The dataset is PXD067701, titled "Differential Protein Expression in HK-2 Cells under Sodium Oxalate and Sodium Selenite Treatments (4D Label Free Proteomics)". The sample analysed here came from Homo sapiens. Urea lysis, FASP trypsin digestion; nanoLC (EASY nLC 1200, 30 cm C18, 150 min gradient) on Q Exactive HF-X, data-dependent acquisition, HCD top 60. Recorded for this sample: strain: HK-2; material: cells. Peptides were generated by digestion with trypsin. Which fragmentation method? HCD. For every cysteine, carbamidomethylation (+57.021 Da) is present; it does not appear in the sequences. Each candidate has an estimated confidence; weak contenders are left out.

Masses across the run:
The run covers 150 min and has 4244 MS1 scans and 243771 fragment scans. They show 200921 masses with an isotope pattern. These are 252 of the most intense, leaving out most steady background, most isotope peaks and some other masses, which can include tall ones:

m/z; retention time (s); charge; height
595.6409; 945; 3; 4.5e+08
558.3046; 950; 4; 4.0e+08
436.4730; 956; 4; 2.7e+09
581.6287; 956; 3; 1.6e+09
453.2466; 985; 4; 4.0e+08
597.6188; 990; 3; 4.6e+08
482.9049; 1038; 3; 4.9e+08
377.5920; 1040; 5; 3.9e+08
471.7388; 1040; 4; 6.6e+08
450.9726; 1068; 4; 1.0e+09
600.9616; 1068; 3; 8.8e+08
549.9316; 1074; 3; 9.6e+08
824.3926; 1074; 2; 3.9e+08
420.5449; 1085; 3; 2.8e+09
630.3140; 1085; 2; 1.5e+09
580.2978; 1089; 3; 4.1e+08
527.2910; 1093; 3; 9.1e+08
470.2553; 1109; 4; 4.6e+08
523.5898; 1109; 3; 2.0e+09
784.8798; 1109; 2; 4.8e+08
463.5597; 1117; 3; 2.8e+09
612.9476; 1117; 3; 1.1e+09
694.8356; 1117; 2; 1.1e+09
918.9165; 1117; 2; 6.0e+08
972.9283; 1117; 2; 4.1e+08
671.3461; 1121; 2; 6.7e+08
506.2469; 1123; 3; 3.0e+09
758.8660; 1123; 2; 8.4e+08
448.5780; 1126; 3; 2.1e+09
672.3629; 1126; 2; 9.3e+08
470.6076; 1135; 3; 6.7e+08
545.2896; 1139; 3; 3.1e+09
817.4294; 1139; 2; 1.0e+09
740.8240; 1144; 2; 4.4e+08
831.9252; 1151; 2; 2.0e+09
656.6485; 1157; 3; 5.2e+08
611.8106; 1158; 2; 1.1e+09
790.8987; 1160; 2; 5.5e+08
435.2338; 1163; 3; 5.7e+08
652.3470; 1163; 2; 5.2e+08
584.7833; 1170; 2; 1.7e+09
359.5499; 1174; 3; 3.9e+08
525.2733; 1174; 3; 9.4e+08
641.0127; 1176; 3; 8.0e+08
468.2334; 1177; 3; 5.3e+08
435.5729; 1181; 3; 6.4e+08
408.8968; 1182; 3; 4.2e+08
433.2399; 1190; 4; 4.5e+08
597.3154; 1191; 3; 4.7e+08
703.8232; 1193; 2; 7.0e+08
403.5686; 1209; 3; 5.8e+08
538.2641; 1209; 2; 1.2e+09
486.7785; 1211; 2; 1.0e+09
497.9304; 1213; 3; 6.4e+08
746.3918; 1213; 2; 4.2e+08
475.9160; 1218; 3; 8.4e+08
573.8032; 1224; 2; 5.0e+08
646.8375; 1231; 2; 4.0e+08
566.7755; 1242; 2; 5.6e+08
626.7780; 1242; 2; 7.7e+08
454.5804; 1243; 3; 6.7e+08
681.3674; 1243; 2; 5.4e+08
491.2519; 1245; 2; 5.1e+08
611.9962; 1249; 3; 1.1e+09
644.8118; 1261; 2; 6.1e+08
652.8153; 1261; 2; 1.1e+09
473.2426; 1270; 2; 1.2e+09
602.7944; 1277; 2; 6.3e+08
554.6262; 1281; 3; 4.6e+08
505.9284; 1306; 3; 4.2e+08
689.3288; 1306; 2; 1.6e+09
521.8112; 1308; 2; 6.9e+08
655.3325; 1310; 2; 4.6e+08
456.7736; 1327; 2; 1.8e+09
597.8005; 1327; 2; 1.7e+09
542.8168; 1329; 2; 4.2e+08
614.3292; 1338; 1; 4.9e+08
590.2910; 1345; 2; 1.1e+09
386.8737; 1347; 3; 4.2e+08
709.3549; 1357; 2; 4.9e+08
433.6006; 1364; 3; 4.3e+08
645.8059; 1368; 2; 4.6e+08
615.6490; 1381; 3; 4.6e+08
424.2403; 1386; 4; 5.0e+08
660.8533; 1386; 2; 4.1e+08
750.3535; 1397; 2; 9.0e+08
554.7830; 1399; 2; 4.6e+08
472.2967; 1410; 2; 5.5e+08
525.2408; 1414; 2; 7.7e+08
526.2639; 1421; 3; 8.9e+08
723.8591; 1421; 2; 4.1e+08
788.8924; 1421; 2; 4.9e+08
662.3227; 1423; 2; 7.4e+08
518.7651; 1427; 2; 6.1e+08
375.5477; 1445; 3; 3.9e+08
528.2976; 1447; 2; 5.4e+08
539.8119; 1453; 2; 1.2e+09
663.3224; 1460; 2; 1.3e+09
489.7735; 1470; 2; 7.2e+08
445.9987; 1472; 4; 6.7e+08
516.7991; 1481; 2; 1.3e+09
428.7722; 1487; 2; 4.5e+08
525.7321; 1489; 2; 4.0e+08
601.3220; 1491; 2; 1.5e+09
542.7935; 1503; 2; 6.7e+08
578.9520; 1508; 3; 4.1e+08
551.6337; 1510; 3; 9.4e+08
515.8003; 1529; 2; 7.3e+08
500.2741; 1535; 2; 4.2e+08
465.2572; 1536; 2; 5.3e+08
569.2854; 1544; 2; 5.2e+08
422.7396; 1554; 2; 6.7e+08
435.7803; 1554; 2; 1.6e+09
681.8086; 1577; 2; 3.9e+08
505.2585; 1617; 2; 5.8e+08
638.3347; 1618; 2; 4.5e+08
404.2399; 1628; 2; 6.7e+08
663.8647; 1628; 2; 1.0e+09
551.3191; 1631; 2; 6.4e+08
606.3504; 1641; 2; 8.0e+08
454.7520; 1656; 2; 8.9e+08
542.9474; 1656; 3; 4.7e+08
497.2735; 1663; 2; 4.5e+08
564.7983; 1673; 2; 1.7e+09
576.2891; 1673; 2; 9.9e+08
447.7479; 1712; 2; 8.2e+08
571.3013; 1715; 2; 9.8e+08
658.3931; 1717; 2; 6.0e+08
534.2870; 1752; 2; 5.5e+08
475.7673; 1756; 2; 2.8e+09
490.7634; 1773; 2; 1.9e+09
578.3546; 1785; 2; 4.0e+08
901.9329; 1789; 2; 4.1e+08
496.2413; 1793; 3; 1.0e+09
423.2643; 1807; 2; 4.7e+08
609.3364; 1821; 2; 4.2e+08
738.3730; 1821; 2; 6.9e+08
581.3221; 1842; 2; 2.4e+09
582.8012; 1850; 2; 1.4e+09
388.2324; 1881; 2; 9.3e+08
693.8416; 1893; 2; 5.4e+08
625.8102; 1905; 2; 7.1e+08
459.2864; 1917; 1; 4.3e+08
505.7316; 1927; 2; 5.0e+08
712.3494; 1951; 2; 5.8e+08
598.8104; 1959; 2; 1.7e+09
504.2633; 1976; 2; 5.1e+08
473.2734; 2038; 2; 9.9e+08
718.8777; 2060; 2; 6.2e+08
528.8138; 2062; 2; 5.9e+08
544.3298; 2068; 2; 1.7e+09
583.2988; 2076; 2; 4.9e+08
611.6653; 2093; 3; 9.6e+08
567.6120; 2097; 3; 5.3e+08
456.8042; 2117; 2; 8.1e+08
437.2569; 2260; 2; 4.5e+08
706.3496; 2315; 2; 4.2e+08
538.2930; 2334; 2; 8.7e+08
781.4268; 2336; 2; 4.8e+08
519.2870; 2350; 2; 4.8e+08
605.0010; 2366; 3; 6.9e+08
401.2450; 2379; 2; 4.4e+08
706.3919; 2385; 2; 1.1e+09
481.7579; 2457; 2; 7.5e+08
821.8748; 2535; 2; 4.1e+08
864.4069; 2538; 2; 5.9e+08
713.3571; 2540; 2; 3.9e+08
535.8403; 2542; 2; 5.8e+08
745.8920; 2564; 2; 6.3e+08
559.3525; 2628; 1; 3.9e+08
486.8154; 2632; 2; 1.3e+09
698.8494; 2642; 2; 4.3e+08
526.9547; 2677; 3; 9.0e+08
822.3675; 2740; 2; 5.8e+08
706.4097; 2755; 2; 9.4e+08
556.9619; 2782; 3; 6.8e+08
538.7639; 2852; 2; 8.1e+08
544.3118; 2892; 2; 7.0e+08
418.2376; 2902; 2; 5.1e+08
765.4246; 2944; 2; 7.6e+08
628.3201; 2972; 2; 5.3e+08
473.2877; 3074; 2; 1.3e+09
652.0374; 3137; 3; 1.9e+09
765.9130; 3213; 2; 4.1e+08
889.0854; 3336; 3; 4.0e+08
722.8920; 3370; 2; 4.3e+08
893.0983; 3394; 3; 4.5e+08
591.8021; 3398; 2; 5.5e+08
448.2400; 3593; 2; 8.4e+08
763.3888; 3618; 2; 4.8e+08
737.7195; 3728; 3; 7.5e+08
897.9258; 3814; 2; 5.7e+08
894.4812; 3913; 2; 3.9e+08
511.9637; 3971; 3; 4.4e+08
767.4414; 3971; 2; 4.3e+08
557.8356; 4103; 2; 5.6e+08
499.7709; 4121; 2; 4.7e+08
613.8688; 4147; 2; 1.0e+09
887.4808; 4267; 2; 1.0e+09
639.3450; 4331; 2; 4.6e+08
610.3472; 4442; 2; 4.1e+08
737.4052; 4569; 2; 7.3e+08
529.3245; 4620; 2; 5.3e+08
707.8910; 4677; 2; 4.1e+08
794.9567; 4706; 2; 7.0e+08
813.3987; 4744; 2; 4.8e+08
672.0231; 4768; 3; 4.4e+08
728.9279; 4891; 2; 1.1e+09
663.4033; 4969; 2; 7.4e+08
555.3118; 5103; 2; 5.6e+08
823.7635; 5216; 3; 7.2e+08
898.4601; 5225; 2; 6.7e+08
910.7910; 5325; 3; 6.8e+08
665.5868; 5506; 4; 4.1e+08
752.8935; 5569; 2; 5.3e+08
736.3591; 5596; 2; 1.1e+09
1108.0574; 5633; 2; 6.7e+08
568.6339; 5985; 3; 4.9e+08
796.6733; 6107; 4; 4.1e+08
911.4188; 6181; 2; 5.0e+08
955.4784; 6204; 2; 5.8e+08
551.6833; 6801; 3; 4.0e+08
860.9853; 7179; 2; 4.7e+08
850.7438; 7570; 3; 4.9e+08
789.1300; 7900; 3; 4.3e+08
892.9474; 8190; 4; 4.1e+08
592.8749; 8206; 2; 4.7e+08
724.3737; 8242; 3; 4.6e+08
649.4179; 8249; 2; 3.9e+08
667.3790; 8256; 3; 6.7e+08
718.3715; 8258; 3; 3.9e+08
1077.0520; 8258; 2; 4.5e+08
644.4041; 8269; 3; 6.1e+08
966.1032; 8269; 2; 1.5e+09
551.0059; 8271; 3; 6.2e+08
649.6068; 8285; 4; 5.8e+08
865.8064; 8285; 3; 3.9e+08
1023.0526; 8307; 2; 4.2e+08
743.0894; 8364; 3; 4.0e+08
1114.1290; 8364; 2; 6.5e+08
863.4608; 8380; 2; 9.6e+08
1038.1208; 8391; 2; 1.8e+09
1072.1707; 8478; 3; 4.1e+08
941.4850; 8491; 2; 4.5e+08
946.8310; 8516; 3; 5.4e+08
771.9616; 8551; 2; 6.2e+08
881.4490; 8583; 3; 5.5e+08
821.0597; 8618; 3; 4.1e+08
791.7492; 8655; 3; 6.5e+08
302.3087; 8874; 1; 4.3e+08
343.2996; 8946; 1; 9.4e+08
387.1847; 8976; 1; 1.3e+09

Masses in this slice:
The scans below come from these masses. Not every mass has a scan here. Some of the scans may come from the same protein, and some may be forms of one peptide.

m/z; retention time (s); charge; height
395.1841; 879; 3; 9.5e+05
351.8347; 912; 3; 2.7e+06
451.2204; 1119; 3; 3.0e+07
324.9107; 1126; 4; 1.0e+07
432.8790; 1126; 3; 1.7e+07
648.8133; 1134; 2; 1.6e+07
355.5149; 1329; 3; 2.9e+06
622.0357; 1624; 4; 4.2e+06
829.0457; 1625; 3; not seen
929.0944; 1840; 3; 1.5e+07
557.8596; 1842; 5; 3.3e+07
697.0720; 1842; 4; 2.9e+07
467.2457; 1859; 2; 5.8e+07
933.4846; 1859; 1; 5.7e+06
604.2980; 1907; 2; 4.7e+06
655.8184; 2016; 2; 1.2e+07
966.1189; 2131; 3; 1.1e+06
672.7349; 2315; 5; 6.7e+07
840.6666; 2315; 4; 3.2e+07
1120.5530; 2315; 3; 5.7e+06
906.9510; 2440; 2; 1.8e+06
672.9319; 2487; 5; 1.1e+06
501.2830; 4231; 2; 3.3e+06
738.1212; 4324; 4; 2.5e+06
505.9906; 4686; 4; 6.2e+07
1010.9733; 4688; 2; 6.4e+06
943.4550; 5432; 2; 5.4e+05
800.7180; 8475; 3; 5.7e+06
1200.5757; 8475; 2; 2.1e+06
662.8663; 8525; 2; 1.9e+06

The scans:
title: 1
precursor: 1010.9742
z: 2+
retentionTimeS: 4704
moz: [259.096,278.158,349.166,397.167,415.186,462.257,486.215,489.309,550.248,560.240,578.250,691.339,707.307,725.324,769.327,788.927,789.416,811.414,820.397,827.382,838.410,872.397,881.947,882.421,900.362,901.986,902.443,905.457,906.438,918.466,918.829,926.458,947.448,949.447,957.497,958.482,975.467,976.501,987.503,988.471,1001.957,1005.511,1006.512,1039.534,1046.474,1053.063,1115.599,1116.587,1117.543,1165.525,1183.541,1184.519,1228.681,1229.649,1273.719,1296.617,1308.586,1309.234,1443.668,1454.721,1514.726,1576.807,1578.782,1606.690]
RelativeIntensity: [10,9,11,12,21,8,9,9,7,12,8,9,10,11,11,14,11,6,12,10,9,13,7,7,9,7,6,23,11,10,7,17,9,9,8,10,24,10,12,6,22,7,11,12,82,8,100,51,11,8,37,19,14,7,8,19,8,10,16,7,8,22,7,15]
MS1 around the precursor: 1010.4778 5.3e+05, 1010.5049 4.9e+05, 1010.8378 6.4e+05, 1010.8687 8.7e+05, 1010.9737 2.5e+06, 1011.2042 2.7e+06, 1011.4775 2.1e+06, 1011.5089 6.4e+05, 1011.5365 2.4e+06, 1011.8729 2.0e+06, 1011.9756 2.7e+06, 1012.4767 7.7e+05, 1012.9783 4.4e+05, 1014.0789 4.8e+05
Peak annotations: 278.158 is y2, 691.339 is y5, 1046.474 is y8, 1183.541 is y9, 1296.617 is y10, 1514.726 is y12, 259.096 is b2, 578.250 is b5, 725.324 is b6, 838.410 is b7, 975.467 is b8, 872.397 is b14++, 1165.525 is y9-H2O, 560.240 is b5-H2O, 707.307 is b6-H2O, 820.397 is b7-H2O, 1001.957 is parent-H2O++, 769.327 is internal PEEFEH
Candidate peptides:
- EEFTAFLHPEEFEHMK (prob. 0.99)
Protein: Reticulocalbin-1 (RCN1, Q15293)

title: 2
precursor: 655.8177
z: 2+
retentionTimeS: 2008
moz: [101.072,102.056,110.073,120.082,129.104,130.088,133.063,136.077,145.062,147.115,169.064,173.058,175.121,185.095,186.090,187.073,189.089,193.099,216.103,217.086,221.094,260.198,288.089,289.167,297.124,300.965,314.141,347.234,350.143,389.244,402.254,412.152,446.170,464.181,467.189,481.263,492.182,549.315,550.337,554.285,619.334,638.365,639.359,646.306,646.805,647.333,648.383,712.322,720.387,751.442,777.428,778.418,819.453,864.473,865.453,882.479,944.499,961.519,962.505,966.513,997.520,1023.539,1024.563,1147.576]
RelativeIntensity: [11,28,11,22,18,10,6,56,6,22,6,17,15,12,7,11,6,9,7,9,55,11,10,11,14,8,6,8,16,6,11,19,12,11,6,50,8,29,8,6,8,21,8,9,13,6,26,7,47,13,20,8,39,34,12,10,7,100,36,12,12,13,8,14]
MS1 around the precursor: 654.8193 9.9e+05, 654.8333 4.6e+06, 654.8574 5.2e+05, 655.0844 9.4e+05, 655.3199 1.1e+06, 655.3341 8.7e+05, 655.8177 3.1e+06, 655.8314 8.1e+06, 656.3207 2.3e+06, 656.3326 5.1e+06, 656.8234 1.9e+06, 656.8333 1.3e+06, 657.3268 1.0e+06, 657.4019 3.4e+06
Peak annotations: 147.115 is y1, 260.198 is y2, 389.244 is y3, 619.334 is y5, 720.387 is y6, 819.453 is y7, 966.513 is y8, 1023.539 is y9, 173.058 is b2, 288.089 is b3, 492.182 is b5, 129.104 is y1-H2O, 130.088 is y1-NH3, 145.062 is a2, 464.181 is a5, 646.805 is parent-H2O++, 102.056 is Imm-E, 120.082 is Imm-F
Candidate peptides:
- DGDGFVTTEELK (prob. 0.99)
Protein: Reticulocalbin-1 (RCN1, Q15293)

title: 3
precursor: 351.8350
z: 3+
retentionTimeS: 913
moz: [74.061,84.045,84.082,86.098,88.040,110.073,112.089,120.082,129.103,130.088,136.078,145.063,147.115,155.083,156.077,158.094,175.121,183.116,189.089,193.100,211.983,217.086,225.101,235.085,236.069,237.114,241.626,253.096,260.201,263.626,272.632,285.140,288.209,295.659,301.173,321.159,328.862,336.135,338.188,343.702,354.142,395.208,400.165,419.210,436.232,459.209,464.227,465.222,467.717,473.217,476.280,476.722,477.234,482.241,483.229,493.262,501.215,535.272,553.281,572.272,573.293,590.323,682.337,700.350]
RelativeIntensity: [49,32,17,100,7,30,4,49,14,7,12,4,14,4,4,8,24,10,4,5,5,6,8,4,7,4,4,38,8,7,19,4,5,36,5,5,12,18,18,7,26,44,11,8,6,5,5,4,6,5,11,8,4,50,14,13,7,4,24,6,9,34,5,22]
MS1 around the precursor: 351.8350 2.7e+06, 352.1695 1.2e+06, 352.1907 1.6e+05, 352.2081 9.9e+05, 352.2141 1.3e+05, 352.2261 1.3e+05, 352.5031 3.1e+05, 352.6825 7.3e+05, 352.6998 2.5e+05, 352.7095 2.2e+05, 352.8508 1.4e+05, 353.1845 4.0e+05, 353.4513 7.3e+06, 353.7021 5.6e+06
Peak annotations: 175.121 is y1, 553.281 is y4, 700.350 is y5, 419.210 is y6++, 476.722 is y7++, 217.086 is b2, 354.142 is b3, 501.215 is b4, 158.094 is y1-NH3, 535.272 is y4-H2O, 682.337 is y5-H2O, 467.717 is y7-H2O++, 336.135 is b3-H2O, 74.061 is a1, 189.089 is a2, 473.217 is a4, 400.165 is internal DHF, 84.045 is Imm-Q-NH3, 88.040 is Imm-D, 110.073 is Imm-H, 112.089 is Imm-R-NH3, 120.082 is Imm-F, 136.078 is Imm-Y
Candidate peptides:
- TDHFQYSR (prob. 0.95)
Protein: Solute carrier family 35 member E1 (SLC35E1, Q96K37)

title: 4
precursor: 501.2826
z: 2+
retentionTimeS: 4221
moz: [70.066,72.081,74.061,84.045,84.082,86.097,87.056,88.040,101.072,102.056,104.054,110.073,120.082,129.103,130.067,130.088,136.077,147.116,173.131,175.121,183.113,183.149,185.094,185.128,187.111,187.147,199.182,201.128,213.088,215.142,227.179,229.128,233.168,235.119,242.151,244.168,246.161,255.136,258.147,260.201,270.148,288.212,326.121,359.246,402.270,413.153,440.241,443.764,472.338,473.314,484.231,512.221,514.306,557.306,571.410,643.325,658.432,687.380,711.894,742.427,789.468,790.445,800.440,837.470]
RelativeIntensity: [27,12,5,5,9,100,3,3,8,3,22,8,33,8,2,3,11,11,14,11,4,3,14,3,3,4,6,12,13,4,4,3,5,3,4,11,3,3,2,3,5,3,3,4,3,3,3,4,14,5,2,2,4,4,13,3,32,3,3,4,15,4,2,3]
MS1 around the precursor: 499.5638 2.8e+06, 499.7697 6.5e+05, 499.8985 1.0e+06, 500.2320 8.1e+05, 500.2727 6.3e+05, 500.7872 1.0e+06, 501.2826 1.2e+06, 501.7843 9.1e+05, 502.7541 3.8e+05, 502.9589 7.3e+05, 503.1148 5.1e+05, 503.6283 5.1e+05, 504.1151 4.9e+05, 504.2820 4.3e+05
Peak annotations: 175.121 is y1, 246.161 is y2, 359.246 is y3, 472.338 is y4, 571.410 is y5, 658.432 is y6, 789.468 is y7, 443.764 is y8++, 213.088 is b2, 643.325 is b6, 229.128 is y2-NH3, 326.121 is b3-H2O, 413.153 is b4-H2O, 512.221 is b5-H2O, 88.040 is a1, 185.094 is a2, 187.111 is internal SV, 199.182 is internal LL-CO, 227.179 is internal LL, 70.066 is Imm-P, 72.081 is Imm-V, 86.097 is Imm-L/I, 104.054 is Imm-M
Candidate peptides:
- DPMSVLLAR (prob. 0.99)
Protein: Lysosomal Pro-X carboxypeptidase (PRCP, P42785)

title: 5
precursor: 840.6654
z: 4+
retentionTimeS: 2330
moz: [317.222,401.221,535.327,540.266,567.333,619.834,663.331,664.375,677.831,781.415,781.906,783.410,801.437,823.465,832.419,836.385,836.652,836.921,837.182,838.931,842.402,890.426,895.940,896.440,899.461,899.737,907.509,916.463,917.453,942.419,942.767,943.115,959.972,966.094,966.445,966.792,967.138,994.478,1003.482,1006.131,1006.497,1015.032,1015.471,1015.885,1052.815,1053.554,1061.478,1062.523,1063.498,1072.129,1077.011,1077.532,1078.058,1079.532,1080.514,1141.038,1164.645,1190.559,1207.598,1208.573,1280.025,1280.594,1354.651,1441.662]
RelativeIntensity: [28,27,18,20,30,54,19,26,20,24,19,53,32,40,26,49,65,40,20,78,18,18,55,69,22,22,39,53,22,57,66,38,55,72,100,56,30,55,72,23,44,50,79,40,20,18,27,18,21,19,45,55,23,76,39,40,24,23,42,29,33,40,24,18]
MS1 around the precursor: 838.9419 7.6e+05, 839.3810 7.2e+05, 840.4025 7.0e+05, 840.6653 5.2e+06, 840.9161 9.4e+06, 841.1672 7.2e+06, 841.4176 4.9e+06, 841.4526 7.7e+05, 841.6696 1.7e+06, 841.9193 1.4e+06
Peak annotations: 317.222 is y3, 535.327 is y5, 664.375 is y6, 801.437 is y7, 401.221 is y7++, 916.463 is y8, 1079.532 is y9, 540.266 is y9++, 1207.598 is y10, 1354.651 is y11, 677.831 is y11++, 1441.662 is y12, 842.402 is y14++, 1061.478 is y18++, 567.333 is b5, 783.410 is b7, 619.834 is b11++, 781.415 is b14++, 838.931 is b15++, 895.940 is b16++, 959.972 is b17++, 1003.482 is b18++, 1077.011 is b19++, 1141.038 is b20++, 942.419 is b24+++, 966.094 is b25+++, 1052.815 is b27+++, 1190.559 is y10-NH3, 1280.594 is y22-NH3++, 994.478 is b18-H2O++, 836.385 is parent-NH3++++, 896.440 is b16++ iso1
Candidate peptides:
- VVRPDSELGERPPEDNQSFQYDHEAFLGK (prob. 0.99)
Protein: Reticulocalbin-1 (RCN1, Q15293)

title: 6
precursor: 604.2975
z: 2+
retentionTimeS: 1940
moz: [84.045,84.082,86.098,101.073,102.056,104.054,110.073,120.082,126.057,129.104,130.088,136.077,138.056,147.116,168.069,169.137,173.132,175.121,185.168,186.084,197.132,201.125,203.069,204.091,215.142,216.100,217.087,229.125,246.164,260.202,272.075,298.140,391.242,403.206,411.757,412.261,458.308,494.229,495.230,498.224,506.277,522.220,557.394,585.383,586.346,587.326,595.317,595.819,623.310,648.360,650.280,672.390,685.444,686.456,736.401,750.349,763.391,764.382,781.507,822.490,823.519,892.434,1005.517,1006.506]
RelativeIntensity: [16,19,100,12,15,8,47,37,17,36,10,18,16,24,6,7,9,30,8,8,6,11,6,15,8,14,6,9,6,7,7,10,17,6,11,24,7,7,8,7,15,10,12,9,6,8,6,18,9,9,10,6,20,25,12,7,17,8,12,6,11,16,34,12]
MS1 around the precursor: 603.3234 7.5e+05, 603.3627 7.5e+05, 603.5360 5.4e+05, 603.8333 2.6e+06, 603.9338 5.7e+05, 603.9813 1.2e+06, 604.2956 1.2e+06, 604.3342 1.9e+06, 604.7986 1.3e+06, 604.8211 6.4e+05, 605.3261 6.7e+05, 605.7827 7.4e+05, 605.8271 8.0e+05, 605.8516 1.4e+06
Peak annotations: 175.121 is y1, 648.360 is y5, 763.391 is y6, 892.434 is y7, 1005.517 is y8, 203.069 is b2, 298.140 is b3-H2O, 84.045 is Imm-E-H2O, 86.098 is Imm-L/I, 101.073 is Imm-Q, 102.056 is Imm-E, 104.054 is Imm-M
Candidate peptides:
- DSLEDLQMTR (prob. 0.90)
Protein: Polyamine-transporting ATPase 13A3 (ATP13A3, Q9H7F0)

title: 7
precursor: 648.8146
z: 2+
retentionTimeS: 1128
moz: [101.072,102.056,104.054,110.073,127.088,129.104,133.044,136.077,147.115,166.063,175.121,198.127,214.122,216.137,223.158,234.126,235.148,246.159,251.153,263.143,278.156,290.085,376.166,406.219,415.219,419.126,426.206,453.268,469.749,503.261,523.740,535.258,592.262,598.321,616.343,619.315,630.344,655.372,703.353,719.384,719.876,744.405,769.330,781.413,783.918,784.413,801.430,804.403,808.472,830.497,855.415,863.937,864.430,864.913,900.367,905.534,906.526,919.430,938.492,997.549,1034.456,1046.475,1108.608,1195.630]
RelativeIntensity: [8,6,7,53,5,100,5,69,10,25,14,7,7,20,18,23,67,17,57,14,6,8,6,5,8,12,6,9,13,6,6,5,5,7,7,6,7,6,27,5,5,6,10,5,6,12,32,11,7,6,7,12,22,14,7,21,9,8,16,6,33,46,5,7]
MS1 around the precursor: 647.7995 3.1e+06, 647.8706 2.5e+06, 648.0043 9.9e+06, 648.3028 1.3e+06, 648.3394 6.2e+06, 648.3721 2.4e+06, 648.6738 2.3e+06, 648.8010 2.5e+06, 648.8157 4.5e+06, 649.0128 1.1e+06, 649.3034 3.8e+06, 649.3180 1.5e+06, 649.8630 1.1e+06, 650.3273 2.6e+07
Relative to scan 1, the neutral mass is about 724.32 Da lighter. Recurring here: scan 1's y2 and y8. Moved by the same mass: scan 1's b8 to 251.153 (b2 here).
Peak annotations: 147.115 is y1, 278.156 is y2, 415.219 is y3, 1046.475 is y8, 523.740 is y8++, 251.153 is b2, 129.104 is y1-H2O, 223.158 is a2, 769.330 is internal PEEFEH, 102.056 is Imm-E, 104.054 is Imm-M, 110.073 is Imm-H
Candidate peptides:
- LHPEEFEHMK (prob. 0.99)
Protein: Reticulocalbin-1 (RCN1, Q15293)

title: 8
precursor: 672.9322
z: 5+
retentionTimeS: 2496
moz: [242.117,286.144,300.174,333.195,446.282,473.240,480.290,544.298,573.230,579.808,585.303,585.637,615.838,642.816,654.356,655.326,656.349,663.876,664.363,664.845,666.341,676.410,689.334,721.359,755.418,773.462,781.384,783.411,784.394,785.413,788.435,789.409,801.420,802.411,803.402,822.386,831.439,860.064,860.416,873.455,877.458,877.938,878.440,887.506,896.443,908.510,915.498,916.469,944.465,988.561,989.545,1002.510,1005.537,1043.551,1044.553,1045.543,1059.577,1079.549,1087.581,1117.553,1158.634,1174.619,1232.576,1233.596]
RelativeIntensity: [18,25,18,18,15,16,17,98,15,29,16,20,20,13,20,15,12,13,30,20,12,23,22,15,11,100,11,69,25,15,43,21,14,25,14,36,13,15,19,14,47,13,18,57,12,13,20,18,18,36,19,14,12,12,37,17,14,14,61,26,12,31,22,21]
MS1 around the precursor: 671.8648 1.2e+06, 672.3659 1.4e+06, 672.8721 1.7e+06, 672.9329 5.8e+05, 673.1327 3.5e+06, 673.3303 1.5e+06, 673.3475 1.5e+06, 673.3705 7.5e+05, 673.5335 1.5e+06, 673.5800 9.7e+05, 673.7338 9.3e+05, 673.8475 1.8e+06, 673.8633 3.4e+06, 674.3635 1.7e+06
Peak annotations: no assignments
Candidate peptides: unidentified

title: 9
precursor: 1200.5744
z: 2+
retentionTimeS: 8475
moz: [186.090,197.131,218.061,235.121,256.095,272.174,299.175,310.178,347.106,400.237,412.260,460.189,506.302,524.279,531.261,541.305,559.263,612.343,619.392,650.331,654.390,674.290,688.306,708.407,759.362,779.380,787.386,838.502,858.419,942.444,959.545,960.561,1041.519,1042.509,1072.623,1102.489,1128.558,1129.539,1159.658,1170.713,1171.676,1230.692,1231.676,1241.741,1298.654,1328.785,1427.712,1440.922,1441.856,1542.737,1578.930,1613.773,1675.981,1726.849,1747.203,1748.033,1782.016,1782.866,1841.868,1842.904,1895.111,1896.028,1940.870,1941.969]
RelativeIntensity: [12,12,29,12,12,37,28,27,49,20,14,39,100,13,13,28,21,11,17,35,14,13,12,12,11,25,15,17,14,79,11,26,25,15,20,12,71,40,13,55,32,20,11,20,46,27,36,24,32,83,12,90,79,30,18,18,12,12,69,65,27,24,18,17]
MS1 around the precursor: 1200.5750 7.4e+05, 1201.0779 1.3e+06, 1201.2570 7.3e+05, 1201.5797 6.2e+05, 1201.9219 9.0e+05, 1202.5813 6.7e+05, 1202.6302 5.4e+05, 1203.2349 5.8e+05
Peak annotations: 272.174 is y2, 400.237 is y3, 650.331 is y5, 779.380 is y6, 942.444 is y7, 1041.519 is y8, 1128.558 is y9, 1298.654 is y11, 1427.712 is y12, 1542.737 is y13, 1613.773 is y14, 1726.849 is y15, 1841.868 is y16, 218.061 is b2, 347.106 is b3, 460.189 is b4, 559.263 is b5, 674.290 is b6, 787.386 is b7, 858.419 is b8, 1102.489 is b10
Candidate peptides:
- GCELVDLADEVASVYQ[Deamidated]SYQPR (prob. 0.99)
Protein: Mitochondrial antiviral-signaling protein (MAVS, Q7Z434)

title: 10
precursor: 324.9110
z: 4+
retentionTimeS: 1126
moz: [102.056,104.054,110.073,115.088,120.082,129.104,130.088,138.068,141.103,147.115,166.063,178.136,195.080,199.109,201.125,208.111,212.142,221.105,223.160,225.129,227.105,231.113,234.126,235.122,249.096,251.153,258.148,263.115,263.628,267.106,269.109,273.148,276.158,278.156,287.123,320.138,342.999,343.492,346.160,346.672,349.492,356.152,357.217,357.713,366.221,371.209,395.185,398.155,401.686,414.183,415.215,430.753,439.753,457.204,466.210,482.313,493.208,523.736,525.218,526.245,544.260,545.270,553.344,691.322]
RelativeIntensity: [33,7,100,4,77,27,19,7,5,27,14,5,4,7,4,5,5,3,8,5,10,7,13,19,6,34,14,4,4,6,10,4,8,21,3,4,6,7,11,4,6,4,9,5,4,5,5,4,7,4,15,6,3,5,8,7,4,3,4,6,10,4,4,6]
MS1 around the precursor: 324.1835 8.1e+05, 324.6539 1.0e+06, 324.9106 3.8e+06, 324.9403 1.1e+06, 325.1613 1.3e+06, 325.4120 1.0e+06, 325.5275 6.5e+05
Same neutral mass as scan 7, in a different charge state and at about the same time. The peaks in common include that scan's b2, y1, y2, y3 and y8++.
Peak annotations: 147.115 is y1, 278.156 is y2, 415.215 is y3, 208.111 is y3++, 544.260 is y4, 691.322 is y5, 346.160 is y5++, 231.113 is y5+++, 523.736 is y8++, 349.492 is y8+++, 395.185 is y9+++, 251.153 is b2, 129.104 is y1-H2O, 130.088 is y1-NH3, 526.245 is y4-H2O, 263.628 is y4-H2O++, 401.686 is y6-H2O++, 466.210 is y7-H2O++, 223.160 is a2, 199.109 is internal PE-CO, 227.105 is internal PE, 235.122 is internal HP, 269.109 is internal HM, 493.208 is internal HPEE, 102.056 is Imm-E, 104.054 is Imm-M, 110.073 is Imm-H, 120.082 is Imm-F
Candidate peptides:
- LHPEEFEHMK (prob. 0.99)
Protein: Reticulocalbin-1 (RCN1, Q15293)

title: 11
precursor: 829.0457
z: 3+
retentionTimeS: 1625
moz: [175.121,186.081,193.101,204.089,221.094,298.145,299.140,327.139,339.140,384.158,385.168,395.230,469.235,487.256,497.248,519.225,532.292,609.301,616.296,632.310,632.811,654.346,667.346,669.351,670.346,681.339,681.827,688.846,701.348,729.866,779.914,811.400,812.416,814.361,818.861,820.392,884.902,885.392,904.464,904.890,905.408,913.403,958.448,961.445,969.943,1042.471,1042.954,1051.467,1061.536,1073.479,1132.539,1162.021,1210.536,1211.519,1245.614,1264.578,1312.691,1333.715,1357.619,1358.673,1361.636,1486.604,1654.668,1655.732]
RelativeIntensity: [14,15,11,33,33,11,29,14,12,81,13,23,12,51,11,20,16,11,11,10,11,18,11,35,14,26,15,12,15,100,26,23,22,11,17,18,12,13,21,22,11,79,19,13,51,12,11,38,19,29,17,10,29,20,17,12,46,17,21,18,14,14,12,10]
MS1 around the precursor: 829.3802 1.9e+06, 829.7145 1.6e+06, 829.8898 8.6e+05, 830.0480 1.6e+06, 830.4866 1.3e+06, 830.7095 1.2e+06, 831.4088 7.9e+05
Peak annotations: 395.230 is y3, 532.292 is y4, 669.351 is y5, 958.448 is y8, 1073.479 is y9, 1210.536 is y10, 1357.619 is y11, 884.902 is y15++, 913.403 is y16++, 969.943 is y17++, 1051.467 is y18++, 221.094 is b2, 384.158 is b3, 818.861 is y14-H2O++, 904.890 is y16-NH3++, 961.445 is y17-NH3++, 1042.471 is y18-H2O++, 1042.954 is y18-NH3++, 814.361 is b7-NH3, 193.101 is a2, 298.145 is internal PAE
Candidate peptides:
- YGYYLGNPAEFHDSSDHHTFK (prob. 0.99)
Protein: Reticulocalbin-1 (RCN1, Q15293)

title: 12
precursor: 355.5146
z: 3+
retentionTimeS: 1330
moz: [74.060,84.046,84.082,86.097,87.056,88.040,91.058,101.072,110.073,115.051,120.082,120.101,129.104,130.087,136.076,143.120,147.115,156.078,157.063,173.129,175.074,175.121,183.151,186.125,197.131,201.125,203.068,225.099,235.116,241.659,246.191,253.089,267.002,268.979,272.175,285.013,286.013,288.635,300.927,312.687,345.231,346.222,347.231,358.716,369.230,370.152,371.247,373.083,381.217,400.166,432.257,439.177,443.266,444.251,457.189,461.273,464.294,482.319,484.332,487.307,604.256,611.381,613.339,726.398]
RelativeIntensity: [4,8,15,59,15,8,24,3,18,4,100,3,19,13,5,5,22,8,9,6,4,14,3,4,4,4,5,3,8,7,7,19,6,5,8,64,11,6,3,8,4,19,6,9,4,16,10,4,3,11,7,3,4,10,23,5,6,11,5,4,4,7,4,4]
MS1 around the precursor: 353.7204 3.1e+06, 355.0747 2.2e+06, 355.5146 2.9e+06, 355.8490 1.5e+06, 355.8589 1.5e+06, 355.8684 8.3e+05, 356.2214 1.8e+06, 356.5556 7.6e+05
Peak annotations: 147.115 is y1, 74.060 is y1++, 347.231 is y3, 461.273 is y4, 253.089 is b2, 400.166 is b3, 457.189 is b4, 604.256 is b5, 129.104 is y1-H2O, 130.087 is y1-NH3, 443.266 is y4-H2O, 444.251 is y4-NH3, 439.177 is b4-H2O, 88.040 is a1, 225.099 is a2, 84.082 is Imm-K-NH3, 87.056 is Imm-N, 110.073 is Imm-H, 120.082 is Imm-F
Candidate peptides:
- DHFGFNTVK (prob. 0.99)
Protein: Lysosomal Pro-X carboxypeptidase (PRCP, P42785)

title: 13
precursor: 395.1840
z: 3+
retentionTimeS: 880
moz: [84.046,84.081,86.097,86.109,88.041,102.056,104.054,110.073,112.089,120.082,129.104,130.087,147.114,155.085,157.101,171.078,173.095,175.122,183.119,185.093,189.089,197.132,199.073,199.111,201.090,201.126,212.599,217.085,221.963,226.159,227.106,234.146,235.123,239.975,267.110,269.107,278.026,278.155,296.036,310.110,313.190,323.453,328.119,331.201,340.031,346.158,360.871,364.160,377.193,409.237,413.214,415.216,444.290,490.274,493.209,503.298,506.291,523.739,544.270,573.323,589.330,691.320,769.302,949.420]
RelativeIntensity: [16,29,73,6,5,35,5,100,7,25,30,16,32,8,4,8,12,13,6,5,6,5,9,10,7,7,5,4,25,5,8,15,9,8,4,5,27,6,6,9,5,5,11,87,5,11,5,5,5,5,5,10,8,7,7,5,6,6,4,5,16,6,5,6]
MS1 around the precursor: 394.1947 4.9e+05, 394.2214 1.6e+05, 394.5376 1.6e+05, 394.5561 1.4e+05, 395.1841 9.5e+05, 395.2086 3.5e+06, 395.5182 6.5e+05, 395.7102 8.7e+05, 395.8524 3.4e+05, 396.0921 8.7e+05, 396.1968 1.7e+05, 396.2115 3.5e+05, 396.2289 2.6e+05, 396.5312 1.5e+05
Against scan 7, the neutral mass is about 113.08 Da lighter. Recurring here: scan 7's y1, y2, y3 and y8++.
Peak annotations: 147.114 is y1, 278.155 is y2, 415.216 is y3, 544.270 is y4, 691.320 is y5, 949.420 is y7, 523.739 is y8++, 235.123 is b2, 364.160 is b3, 493.209 is b4, 129.104 is y1-H2O, 130.087 is y1-NH3, 346.158 is b3-H2O, 84.046 is Imm-E-H2O, 84.081 is Imm-K-NH3, 102.056 is Imm-E, 104.054 is Imm-M, 110.073 is Imm-H, 120.082 is Imm-F
Candidate peptides:
- HPEEFEHMK (prob. 0.99)
Protein: Reticulocalbin-1 (RCN1, Q15293)

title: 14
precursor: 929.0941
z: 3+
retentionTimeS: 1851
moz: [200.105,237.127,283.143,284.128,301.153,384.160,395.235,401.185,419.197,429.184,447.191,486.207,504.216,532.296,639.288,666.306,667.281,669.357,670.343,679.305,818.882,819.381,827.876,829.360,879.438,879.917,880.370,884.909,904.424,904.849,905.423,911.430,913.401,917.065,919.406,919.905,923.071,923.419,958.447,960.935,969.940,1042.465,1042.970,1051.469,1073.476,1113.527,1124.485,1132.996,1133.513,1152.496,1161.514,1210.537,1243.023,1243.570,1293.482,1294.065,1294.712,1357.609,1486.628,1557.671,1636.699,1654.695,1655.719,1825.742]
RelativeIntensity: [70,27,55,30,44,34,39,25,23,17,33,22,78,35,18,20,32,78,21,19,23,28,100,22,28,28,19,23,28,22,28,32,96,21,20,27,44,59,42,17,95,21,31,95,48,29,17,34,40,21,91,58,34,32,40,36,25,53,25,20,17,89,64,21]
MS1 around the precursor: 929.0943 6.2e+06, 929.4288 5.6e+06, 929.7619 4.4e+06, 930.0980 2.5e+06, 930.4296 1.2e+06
Relative to scan 11, this peptide measures about 300.15 Da heavier. Shared peaks include scan 11's y8, y9, y10, y11, y15++, y16++, y17++ and y18++.
Peak annotations: 395.235 is y3, 532.296 is y4, 669.357 is y5, 958.447 is y8, 1073.476 is y9, 1210.537 is y10, 1357.609 is y11, 679.305 is y11++, 1486.628 is y12, 1557.671 is y13, 1654.695 is y14, 827.876 is y14++, 884.909 is y15++, 913.401 is y16++, 969.940 is y17++, 1051.469 is y18++, 1132.996 is y19++, 1161.514 is y20++, 1243.023 is y21++, 200.105 is b2, 301.153 is b3, 1636.699 is y14-H2O, 818.882 is y14-H2O++, 960.935 is y17-H2O++, 1042.465 is y18-H2O++, 1042.970 is y18-NH3++, 1124.485 is y19-NH3++, 1152.496 is y20-H2O++, 283.143 is b3-H2O, 284.128 is b3-NH3, 447.191 is b4-NH3, 504.216 is b5-NH3, 666.306 is b6-H2O, 667.281 is b6-NH3, 829.360 is b7-H2O, 1113.527 is b10-H2O, 923.071 is parent-H2O+++, 923.419 is parent-NH3+++, 384.160 is internal YGY, 819.381 is y14-H2O++ iso1
Candidate peptides:
- QATYGYYLGNPAEFHDSSDHHTFK (prob. 0.99)
Protein: Reticulocalbin-1 (RCN1, Q15293)

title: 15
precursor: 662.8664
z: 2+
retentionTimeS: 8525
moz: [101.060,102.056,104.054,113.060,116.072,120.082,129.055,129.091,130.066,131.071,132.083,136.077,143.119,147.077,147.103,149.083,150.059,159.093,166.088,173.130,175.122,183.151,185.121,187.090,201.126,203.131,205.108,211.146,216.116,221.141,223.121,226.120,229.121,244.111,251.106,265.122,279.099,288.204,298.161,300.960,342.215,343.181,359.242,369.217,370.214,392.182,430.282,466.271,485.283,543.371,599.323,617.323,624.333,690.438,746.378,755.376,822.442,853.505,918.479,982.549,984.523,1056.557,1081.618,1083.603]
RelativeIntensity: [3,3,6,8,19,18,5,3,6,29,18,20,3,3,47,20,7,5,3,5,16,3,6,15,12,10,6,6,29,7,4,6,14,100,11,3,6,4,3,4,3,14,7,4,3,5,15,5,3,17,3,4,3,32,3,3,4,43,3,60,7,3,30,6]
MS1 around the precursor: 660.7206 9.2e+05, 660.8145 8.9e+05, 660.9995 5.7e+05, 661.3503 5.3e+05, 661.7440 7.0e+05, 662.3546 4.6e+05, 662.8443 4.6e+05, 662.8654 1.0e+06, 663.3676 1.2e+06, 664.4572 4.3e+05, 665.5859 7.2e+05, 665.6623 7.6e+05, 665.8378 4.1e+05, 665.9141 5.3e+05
Peak annotations: 175.122 is y1, 288.204 is y2, 359.242 is y3, 430.282 is y4, 543.371 is y5, 690.438 is y6, 853.505 is y7, 982.549 is y8, 1081.618 is y9, 244.111 is b2, 343.181 is b3, 342.215 is y3-NH3, 216.116 is a2, 201.126 is internal VE-CO, 229.121 is internal VE, 102.056 is Imm-E, 120.082 is Imm-F, 136.077 is Imm-Y, 159.093 is Imm-W
Candidate peptides:
- GWVEYFIAALR (prob. 0.99)
Protein: Mitochondrial antiviral-signaling protein (MAVS, Q7Z434)

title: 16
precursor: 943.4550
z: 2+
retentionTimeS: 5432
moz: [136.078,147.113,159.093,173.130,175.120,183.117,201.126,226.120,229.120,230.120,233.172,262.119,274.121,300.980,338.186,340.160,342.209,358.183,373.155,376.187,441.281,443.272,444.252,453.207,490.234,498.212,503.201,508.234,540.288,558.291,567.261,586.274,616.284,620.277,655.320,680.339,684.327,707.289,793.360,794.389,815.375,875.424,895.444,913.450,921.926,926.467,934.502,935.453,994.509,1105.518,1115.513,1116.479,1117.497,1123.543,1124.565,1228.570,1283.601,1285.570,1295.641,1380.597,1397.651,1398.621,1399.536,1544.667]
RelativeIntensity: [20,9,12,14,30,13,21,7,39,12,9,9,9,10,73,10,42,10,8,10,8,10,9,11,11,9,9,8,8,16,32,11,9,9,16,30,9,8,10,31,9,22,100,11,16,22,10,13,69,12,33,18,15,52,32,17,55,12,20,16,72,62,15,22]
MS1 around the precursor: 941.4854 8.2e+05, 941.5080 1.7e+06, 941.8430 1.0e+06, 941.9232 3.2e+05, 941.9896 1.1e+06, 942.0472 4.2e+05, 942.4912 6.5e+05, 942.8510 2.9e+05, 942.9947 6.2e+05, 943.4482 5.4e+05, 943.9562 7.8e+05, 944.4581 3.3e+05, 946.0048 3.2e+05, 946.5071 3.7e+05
Peak annotations: 175.120 is y1, 338.186 is y2, 453.207 is y3, 567.261 is y4, 680.339 is y5, 794.389 is y6, 895.444 is y7, 994.509 is y8, 1123.543 is y9, 1283.601 is y10, 1397.651 is y11, 1544.667 is y12, 229.120 is b2, 342.209 is b3, 1105.518 is y9-H2O, 1380.597 is y11-NH3, 201.126 is a2, 376.187 is internal DLF, 490.234 is internal DLFN, 136.078 is Imm-Y
Candidate peptides:
- LDLFNCEVTNLNDYR (prob. 0.99)
Protein: Acidic leucine-rich nuclear phosphoprotein 32 family member B (ANP32B, Q92688) (or a close relative)

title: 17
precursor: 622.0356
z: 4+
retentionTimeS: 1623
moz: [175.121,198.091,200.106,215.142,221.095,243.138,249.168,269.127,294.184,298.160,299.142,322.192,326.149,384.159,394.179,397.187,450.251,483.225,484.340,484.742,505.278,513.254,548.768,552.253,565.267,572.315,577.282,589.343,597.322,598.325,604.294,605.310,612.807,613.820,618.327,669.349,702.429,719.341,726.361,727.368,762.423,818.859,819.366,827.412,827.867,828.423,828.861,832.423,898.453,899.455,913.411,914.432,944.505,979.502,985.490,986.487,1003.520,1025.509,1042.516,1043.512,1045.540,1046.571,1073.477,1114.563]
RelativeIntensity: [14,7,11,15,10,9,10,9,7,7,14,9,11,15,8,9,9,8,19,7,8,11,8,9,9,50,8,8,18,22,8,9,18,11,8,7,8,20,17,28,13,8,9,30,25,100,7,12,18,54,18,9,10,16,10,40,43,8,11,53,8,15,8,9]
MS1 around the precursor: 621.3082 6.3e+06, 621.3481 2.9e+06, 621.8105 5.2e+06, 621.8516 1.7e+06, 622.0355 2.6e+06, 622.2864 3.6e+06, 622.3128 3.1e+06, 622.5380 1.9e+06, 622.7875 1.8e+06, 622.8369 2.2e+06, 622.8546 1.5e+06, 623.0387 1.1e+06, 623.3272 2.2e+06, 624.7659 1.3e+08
The same neutral mass as scan 11, in a different charge state and at about the same time. Recurring here: scan 11's b2, b3, y5, y9 and y16++.
Peak annotations: 294.184 is y2, 669.349 is y5, 1073.477 is y9, 827.867 is y14++, 552.253 is y14+++, 913.411 is y16++, 221.095 is b2, 384.159 is b3, 818.859 is y14-H2O++, 819.366 is y14-NH3++
Candidate peptides:
- YGYYLGNPAEFHDSSDHHTFK (prob. 0.85)
- other (prob. 0.15)
Protein: Reticulocalbin-1 (RCN1, Q15293)

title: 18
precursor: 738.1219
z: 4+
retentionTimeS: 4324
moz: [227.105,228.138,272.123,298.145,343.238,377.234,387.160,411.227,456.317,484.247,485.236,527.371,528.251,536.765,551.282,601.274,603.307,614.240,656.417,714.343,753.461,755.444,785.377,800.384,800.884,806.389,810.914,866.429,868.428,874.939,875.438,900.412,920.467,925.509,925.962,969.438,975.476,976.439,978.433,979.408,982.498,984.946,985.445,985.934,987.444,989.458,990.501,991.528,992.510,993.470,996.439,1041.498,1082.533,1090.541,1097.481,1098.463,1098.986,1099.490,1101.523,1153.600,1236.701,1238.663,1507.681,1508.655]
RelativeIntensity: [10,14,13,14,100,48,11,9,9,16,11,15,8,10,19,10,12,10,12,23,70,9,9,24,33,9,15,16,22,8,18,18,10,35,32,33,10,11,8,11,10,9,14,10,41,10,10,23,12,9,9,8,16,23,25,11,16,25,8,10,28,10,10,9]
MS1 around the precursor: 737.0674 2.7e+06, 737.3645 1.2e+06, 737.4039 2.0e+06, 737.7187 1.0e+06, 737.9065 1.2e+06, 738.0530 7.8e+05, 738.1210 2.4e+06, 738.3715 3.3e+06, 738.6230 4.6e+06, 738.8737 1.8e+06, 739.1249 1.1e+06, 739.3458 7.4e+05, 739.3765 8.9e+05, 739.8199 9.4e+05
Peak annotations: 343.238 is y3, 456.317 is y4, 527.371 is y5, 656.417 is y6, 753.461 is y7, 377.234 is y7++, 1236.701 is y12, 810.914 is y15++, 874.939 is y16++, 800.384 is y22+++, 228.138 is b2, 551.282 is b4, 714.343 is b5, 785.377 is b6, 900.412 is b7, 987.444 is b8, 984.946 is b17++, 1041.498 is b18++, 1098.986 is b19++, 866.429 is y16-NH3++, 969.438 is b8-H2O, 1082.533 is b9-H2O, 976.439 is b17-NH3++, 227.105 is internal PE, 298.145 is internal PEA, 411.227 is internal PEAI, 484.247 is internal PSAID, 985.445 is b17++ iso1, 1099.490 is b19++ iso1
Candidate peptides:
- INWHYADSLTQCSHPSAIDPEAIPVK (prob. 0.99)
Protein: Polyamine-transporting ATPase 13A3 (ATP13A3, Q9H7F0)

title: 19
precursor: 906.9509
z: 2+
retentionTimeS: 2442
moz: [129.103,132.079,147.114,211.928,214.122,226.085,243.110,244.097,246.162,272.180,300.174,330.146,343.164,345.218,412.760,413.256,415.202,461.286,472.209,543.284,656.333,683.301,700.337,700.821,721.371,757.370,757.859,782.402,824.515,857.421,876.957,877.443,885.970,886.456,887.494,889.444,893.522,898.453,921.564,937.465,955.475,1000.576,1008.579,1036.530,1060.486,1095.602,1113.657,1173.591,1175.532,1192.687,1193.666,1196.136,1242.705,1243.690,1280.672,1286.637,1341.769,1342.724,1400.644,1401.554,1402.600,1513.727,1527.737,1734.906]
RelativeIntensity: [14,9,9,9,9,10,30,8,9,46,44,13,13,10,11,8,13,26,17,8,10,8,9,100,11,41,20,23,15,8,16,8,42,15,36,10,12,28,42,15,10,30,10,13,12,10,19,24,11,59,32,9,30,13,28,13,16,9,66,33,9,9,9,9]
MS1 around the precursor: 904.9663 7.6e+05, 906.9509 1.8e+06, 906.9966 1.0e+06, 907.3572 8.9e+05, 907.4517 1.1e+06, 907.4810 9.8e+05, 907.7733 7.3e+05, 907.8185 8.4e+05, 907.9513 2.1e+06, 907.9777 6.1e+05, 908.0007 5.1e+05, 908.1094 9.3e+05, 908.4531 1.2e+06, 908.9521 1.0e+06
Peak annotations: 246.162 is y2, 782.402 is y7, 1060.486 is y9, 1175.532 is y10, 1400.644 is y12, 700.821 is y12++, 1513.727 is y13, 757.370 is y13++, 300.174 is b2, 413.256 is b3, 898.453 is b7-H2O, 272.180 is a2
Candidate peptides:
- WILPQDYDHAQAEAR (prob. 0.70)
- other (prob. 0.30)
Protein: Reticulocalbin-1 (RCN1, Q15293), if the peptide is right

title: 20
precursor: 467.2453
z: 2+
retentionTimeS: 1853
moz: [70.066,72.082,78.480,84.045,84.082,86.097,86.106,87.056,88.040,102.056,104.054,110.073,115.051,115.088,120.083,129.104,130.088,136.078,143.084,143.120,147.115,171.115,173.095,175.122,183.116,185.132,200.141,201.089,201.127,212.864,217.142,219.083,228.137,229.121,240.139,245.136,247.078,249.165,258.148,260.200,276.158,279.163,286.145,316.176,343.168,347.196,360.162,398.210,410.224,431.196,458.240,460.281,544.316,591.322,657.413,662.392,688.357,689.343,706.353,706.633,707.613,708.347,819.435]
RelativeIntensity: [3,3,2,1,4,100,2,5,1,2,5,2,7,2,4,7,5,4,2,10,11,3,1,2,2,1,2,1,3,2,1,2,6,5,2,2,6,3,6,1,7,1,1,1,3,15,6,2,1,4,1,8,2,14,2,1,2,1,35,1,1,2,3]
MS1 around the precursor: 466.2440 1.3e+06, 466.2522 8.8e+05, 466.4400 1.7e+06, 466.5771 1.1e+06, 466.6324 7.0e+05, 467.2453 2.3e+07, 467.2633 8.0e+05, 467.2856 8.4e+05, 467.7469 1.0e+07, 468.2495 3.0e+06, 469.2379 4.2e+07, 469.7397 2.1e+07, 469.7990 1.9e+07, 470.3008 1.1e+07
Peak annotations: 147.115 is y1, 276.158 is y2, 347.196 is y3, 460.281 is y4, 591.322 is y5, 706.353 is y6, 819.435 is y7, 410.224 is y7++, 115.051 is b2, 228.137 is b3, 343.168 is b4, 129.104 is y1-H2O, 130.088 is y1-NH3, 258.148 is y2-H2O, 87.056 is a2, 200.141 is a3, 458.240 is parent-H2O++, 143.120 is internal GL-CO, 171.115 is internal GL, 173.095 is internal AE-CO, 185.132 is internal LA, 201.089 is internal AE, 201.127 is internal LD-CO, 219.083 is internal DM-CO, 229.121 is internal LD, 245.136 is internal ML, 247.078 is internal DM, 286.145 is internal GLD, 360.162 is internal LDM, 84.045 is Imm-E-H2O, 84.082 is Imm-K-NH3, 86.097 is Imm-L/I, 88.040 is Imm-D, 102.056 is Imm-E, 104.054 is Imm-M
Candidate peptides:
- GGLDMLAEK (prob. 0.99)
Protein: Acidic leucine-rich nuclear phosphoprotein 32 family member B (ANP32B, Q92688)

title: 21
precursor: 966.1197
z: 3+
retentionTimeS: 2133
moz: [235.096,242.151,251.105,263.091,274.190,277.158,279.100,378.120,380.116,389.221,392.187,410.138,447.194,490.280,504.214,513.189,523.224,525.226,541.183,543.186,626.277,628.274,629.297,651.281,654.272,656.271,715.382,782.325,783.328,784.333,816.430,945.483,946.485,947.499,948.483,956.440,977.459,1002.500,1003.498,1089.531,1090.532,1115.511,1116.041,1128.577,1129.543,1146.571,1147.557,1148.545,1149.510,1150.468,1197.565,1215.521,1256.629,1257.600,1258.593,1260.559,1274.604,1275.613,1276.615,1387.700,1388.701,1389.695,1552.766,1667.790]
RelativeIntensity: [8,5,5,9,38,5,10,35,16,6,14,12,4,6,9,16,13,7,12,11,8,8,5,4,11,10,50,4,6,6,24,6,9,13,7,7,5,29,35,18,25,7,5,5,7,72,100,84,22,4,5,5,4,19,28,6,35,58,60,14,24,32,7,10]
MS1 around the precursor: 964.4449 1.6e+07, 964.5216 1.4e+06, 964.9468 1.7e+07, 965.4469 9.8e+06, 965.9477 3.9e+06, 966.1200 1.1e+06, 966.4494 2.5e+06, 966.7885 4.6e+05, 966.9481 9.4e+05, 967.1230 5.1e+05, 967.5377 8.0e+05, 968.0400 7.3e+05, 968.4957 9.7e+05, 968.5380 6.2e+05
Peak annotations: 977.459 is y17++, 1115.511 is y19++, 447.194 is b4, 504.214 is b5
Candidate peptides:
- [Gln->pyro-Glu]-QATYGYYLGNPAEFHDSSDHHTFKK (prob. 0.60)
- other (prob. 0.40)
Protein: Reticulocalbin-1 (RCN1, Q15293), if the peptide is right

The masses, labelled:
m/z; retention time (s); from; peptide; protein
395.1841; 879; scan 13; HPEEFEHMK; RCN1
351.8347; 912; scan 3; TDHFQYSR; SLC35E1
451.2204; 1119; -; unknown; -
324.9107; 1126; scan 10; LHPEEFEHMK; RCN1
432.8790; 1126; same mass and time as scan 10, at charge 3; LHPEEFEHMK; RCN1
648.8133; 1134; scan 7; LHPEEFEHMK; RCN1
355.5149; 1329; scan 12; DHFGFNTVK; PRCP
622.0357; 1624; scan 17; YGYYLGNPAEFHDSSDHHTFK; RCN1
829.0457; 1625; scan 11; YGYYLGNPAEFHDSSDHHTFK; RCN1
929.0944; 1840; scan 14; QATYGYYLGNPAEFHDSSDHHTFK; RCN1
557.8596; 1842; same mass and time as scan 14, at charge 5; QATYGYYLGNPAEFHDSSDHHTFK; RCN1
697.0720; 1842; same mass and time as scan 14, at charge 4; QATYGYYLGNPAEFHDSSDHHTFK; RCN1
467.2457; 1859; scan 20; GGLDMLAEK; ANP32B
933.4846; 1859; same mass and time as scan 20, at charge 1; GGLDMLAEK; ANP32B
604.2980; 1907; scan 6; DSLEDLQMTR; ATP13A3
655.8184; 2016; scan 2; DGDGFVTTEELK; RCN1
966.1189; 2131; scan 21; [Gln->pyro-Glu]-QATYGYYLGNPAEFHDSSDHHTFKK (uncertain); RCN1, if the peptide is right
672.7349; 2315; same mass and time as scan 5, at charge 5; VVRPDSELGERPPEDNQSFQYDHEAFLGK; RCN1
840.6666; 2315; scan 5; VVRPDSELGERPPEDNQSFQYDHEAFLGK; RCN1
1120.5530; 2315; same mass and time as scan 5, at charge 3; VVRPDSELGERPPEDNQSFQYDHEAFLGK; RCN1
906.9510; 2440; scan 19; WILPQDYDHAQAEAR (uncertain); RCN1, if the peptide is right
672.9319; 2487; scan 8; unknown; -
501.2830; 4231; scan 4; DPMSVLLAR; PRCP
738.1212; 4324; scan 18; INWHYADSLTQCSHPSAIDPEAIPVK; ATP13A3
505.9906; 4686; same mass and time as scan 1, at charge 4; EEFTAFLHPEEFEHMK; RCN1
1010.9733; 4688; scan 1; EEFTAFLHPEEFEHMK; RCN1
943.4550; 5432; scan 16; LDLFNCEVTNLNDYR; ANP32B (or a close relative)
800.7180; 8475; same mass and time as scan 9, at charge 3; GCELVDLADEVASVYQ[Deamidated]SYQPR; MAVS
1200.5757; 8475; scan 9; GCELVDLADEVASVYQ[Deamidated]SYQPR; MAVS
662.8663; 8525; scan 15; GWVEYFIAALR; MAVS

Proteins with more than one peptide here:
- Scans 1, 2, 5, 7, 10, 11, 13, 14 and 17: 7 peptides of Reticulocalbin-1 (RCN1, Q15293). These scans cover residues 38-66, 94-105, 142-165 and 189-204 of its 331 residues. Scans 19 and 21 may belong here too.
- Scans 4 and 12: 2 peptides of Lysosomal Pro-X carboxypeptidase (PRCP, P42785). These scans cover residues 58-66 and 466-474 of its 496 residues.
- Scans 6 and 18: 2 peptides of Polyamine-transporting ATPase 13A3 (ATP13A3, Q9H7F0). These scans cover residues 787-812 and 816-825 of its 1226 residues.
- Scans 9 and 15: 2 peptides of Mitochondrial antiviral-signaling protein (MAVS, Q7Z434). These scans cover residues 67-98 of its 540 residues.
- Scans 16 and 20: 2 peptides of Acidic leucine-rich nuclear phosphoprotein 32 family member B (ANP32B, Q92688). These scans cover residues 78-86 and 118-132 of its 251 residues. 1 of the peptides could also come from a close relative.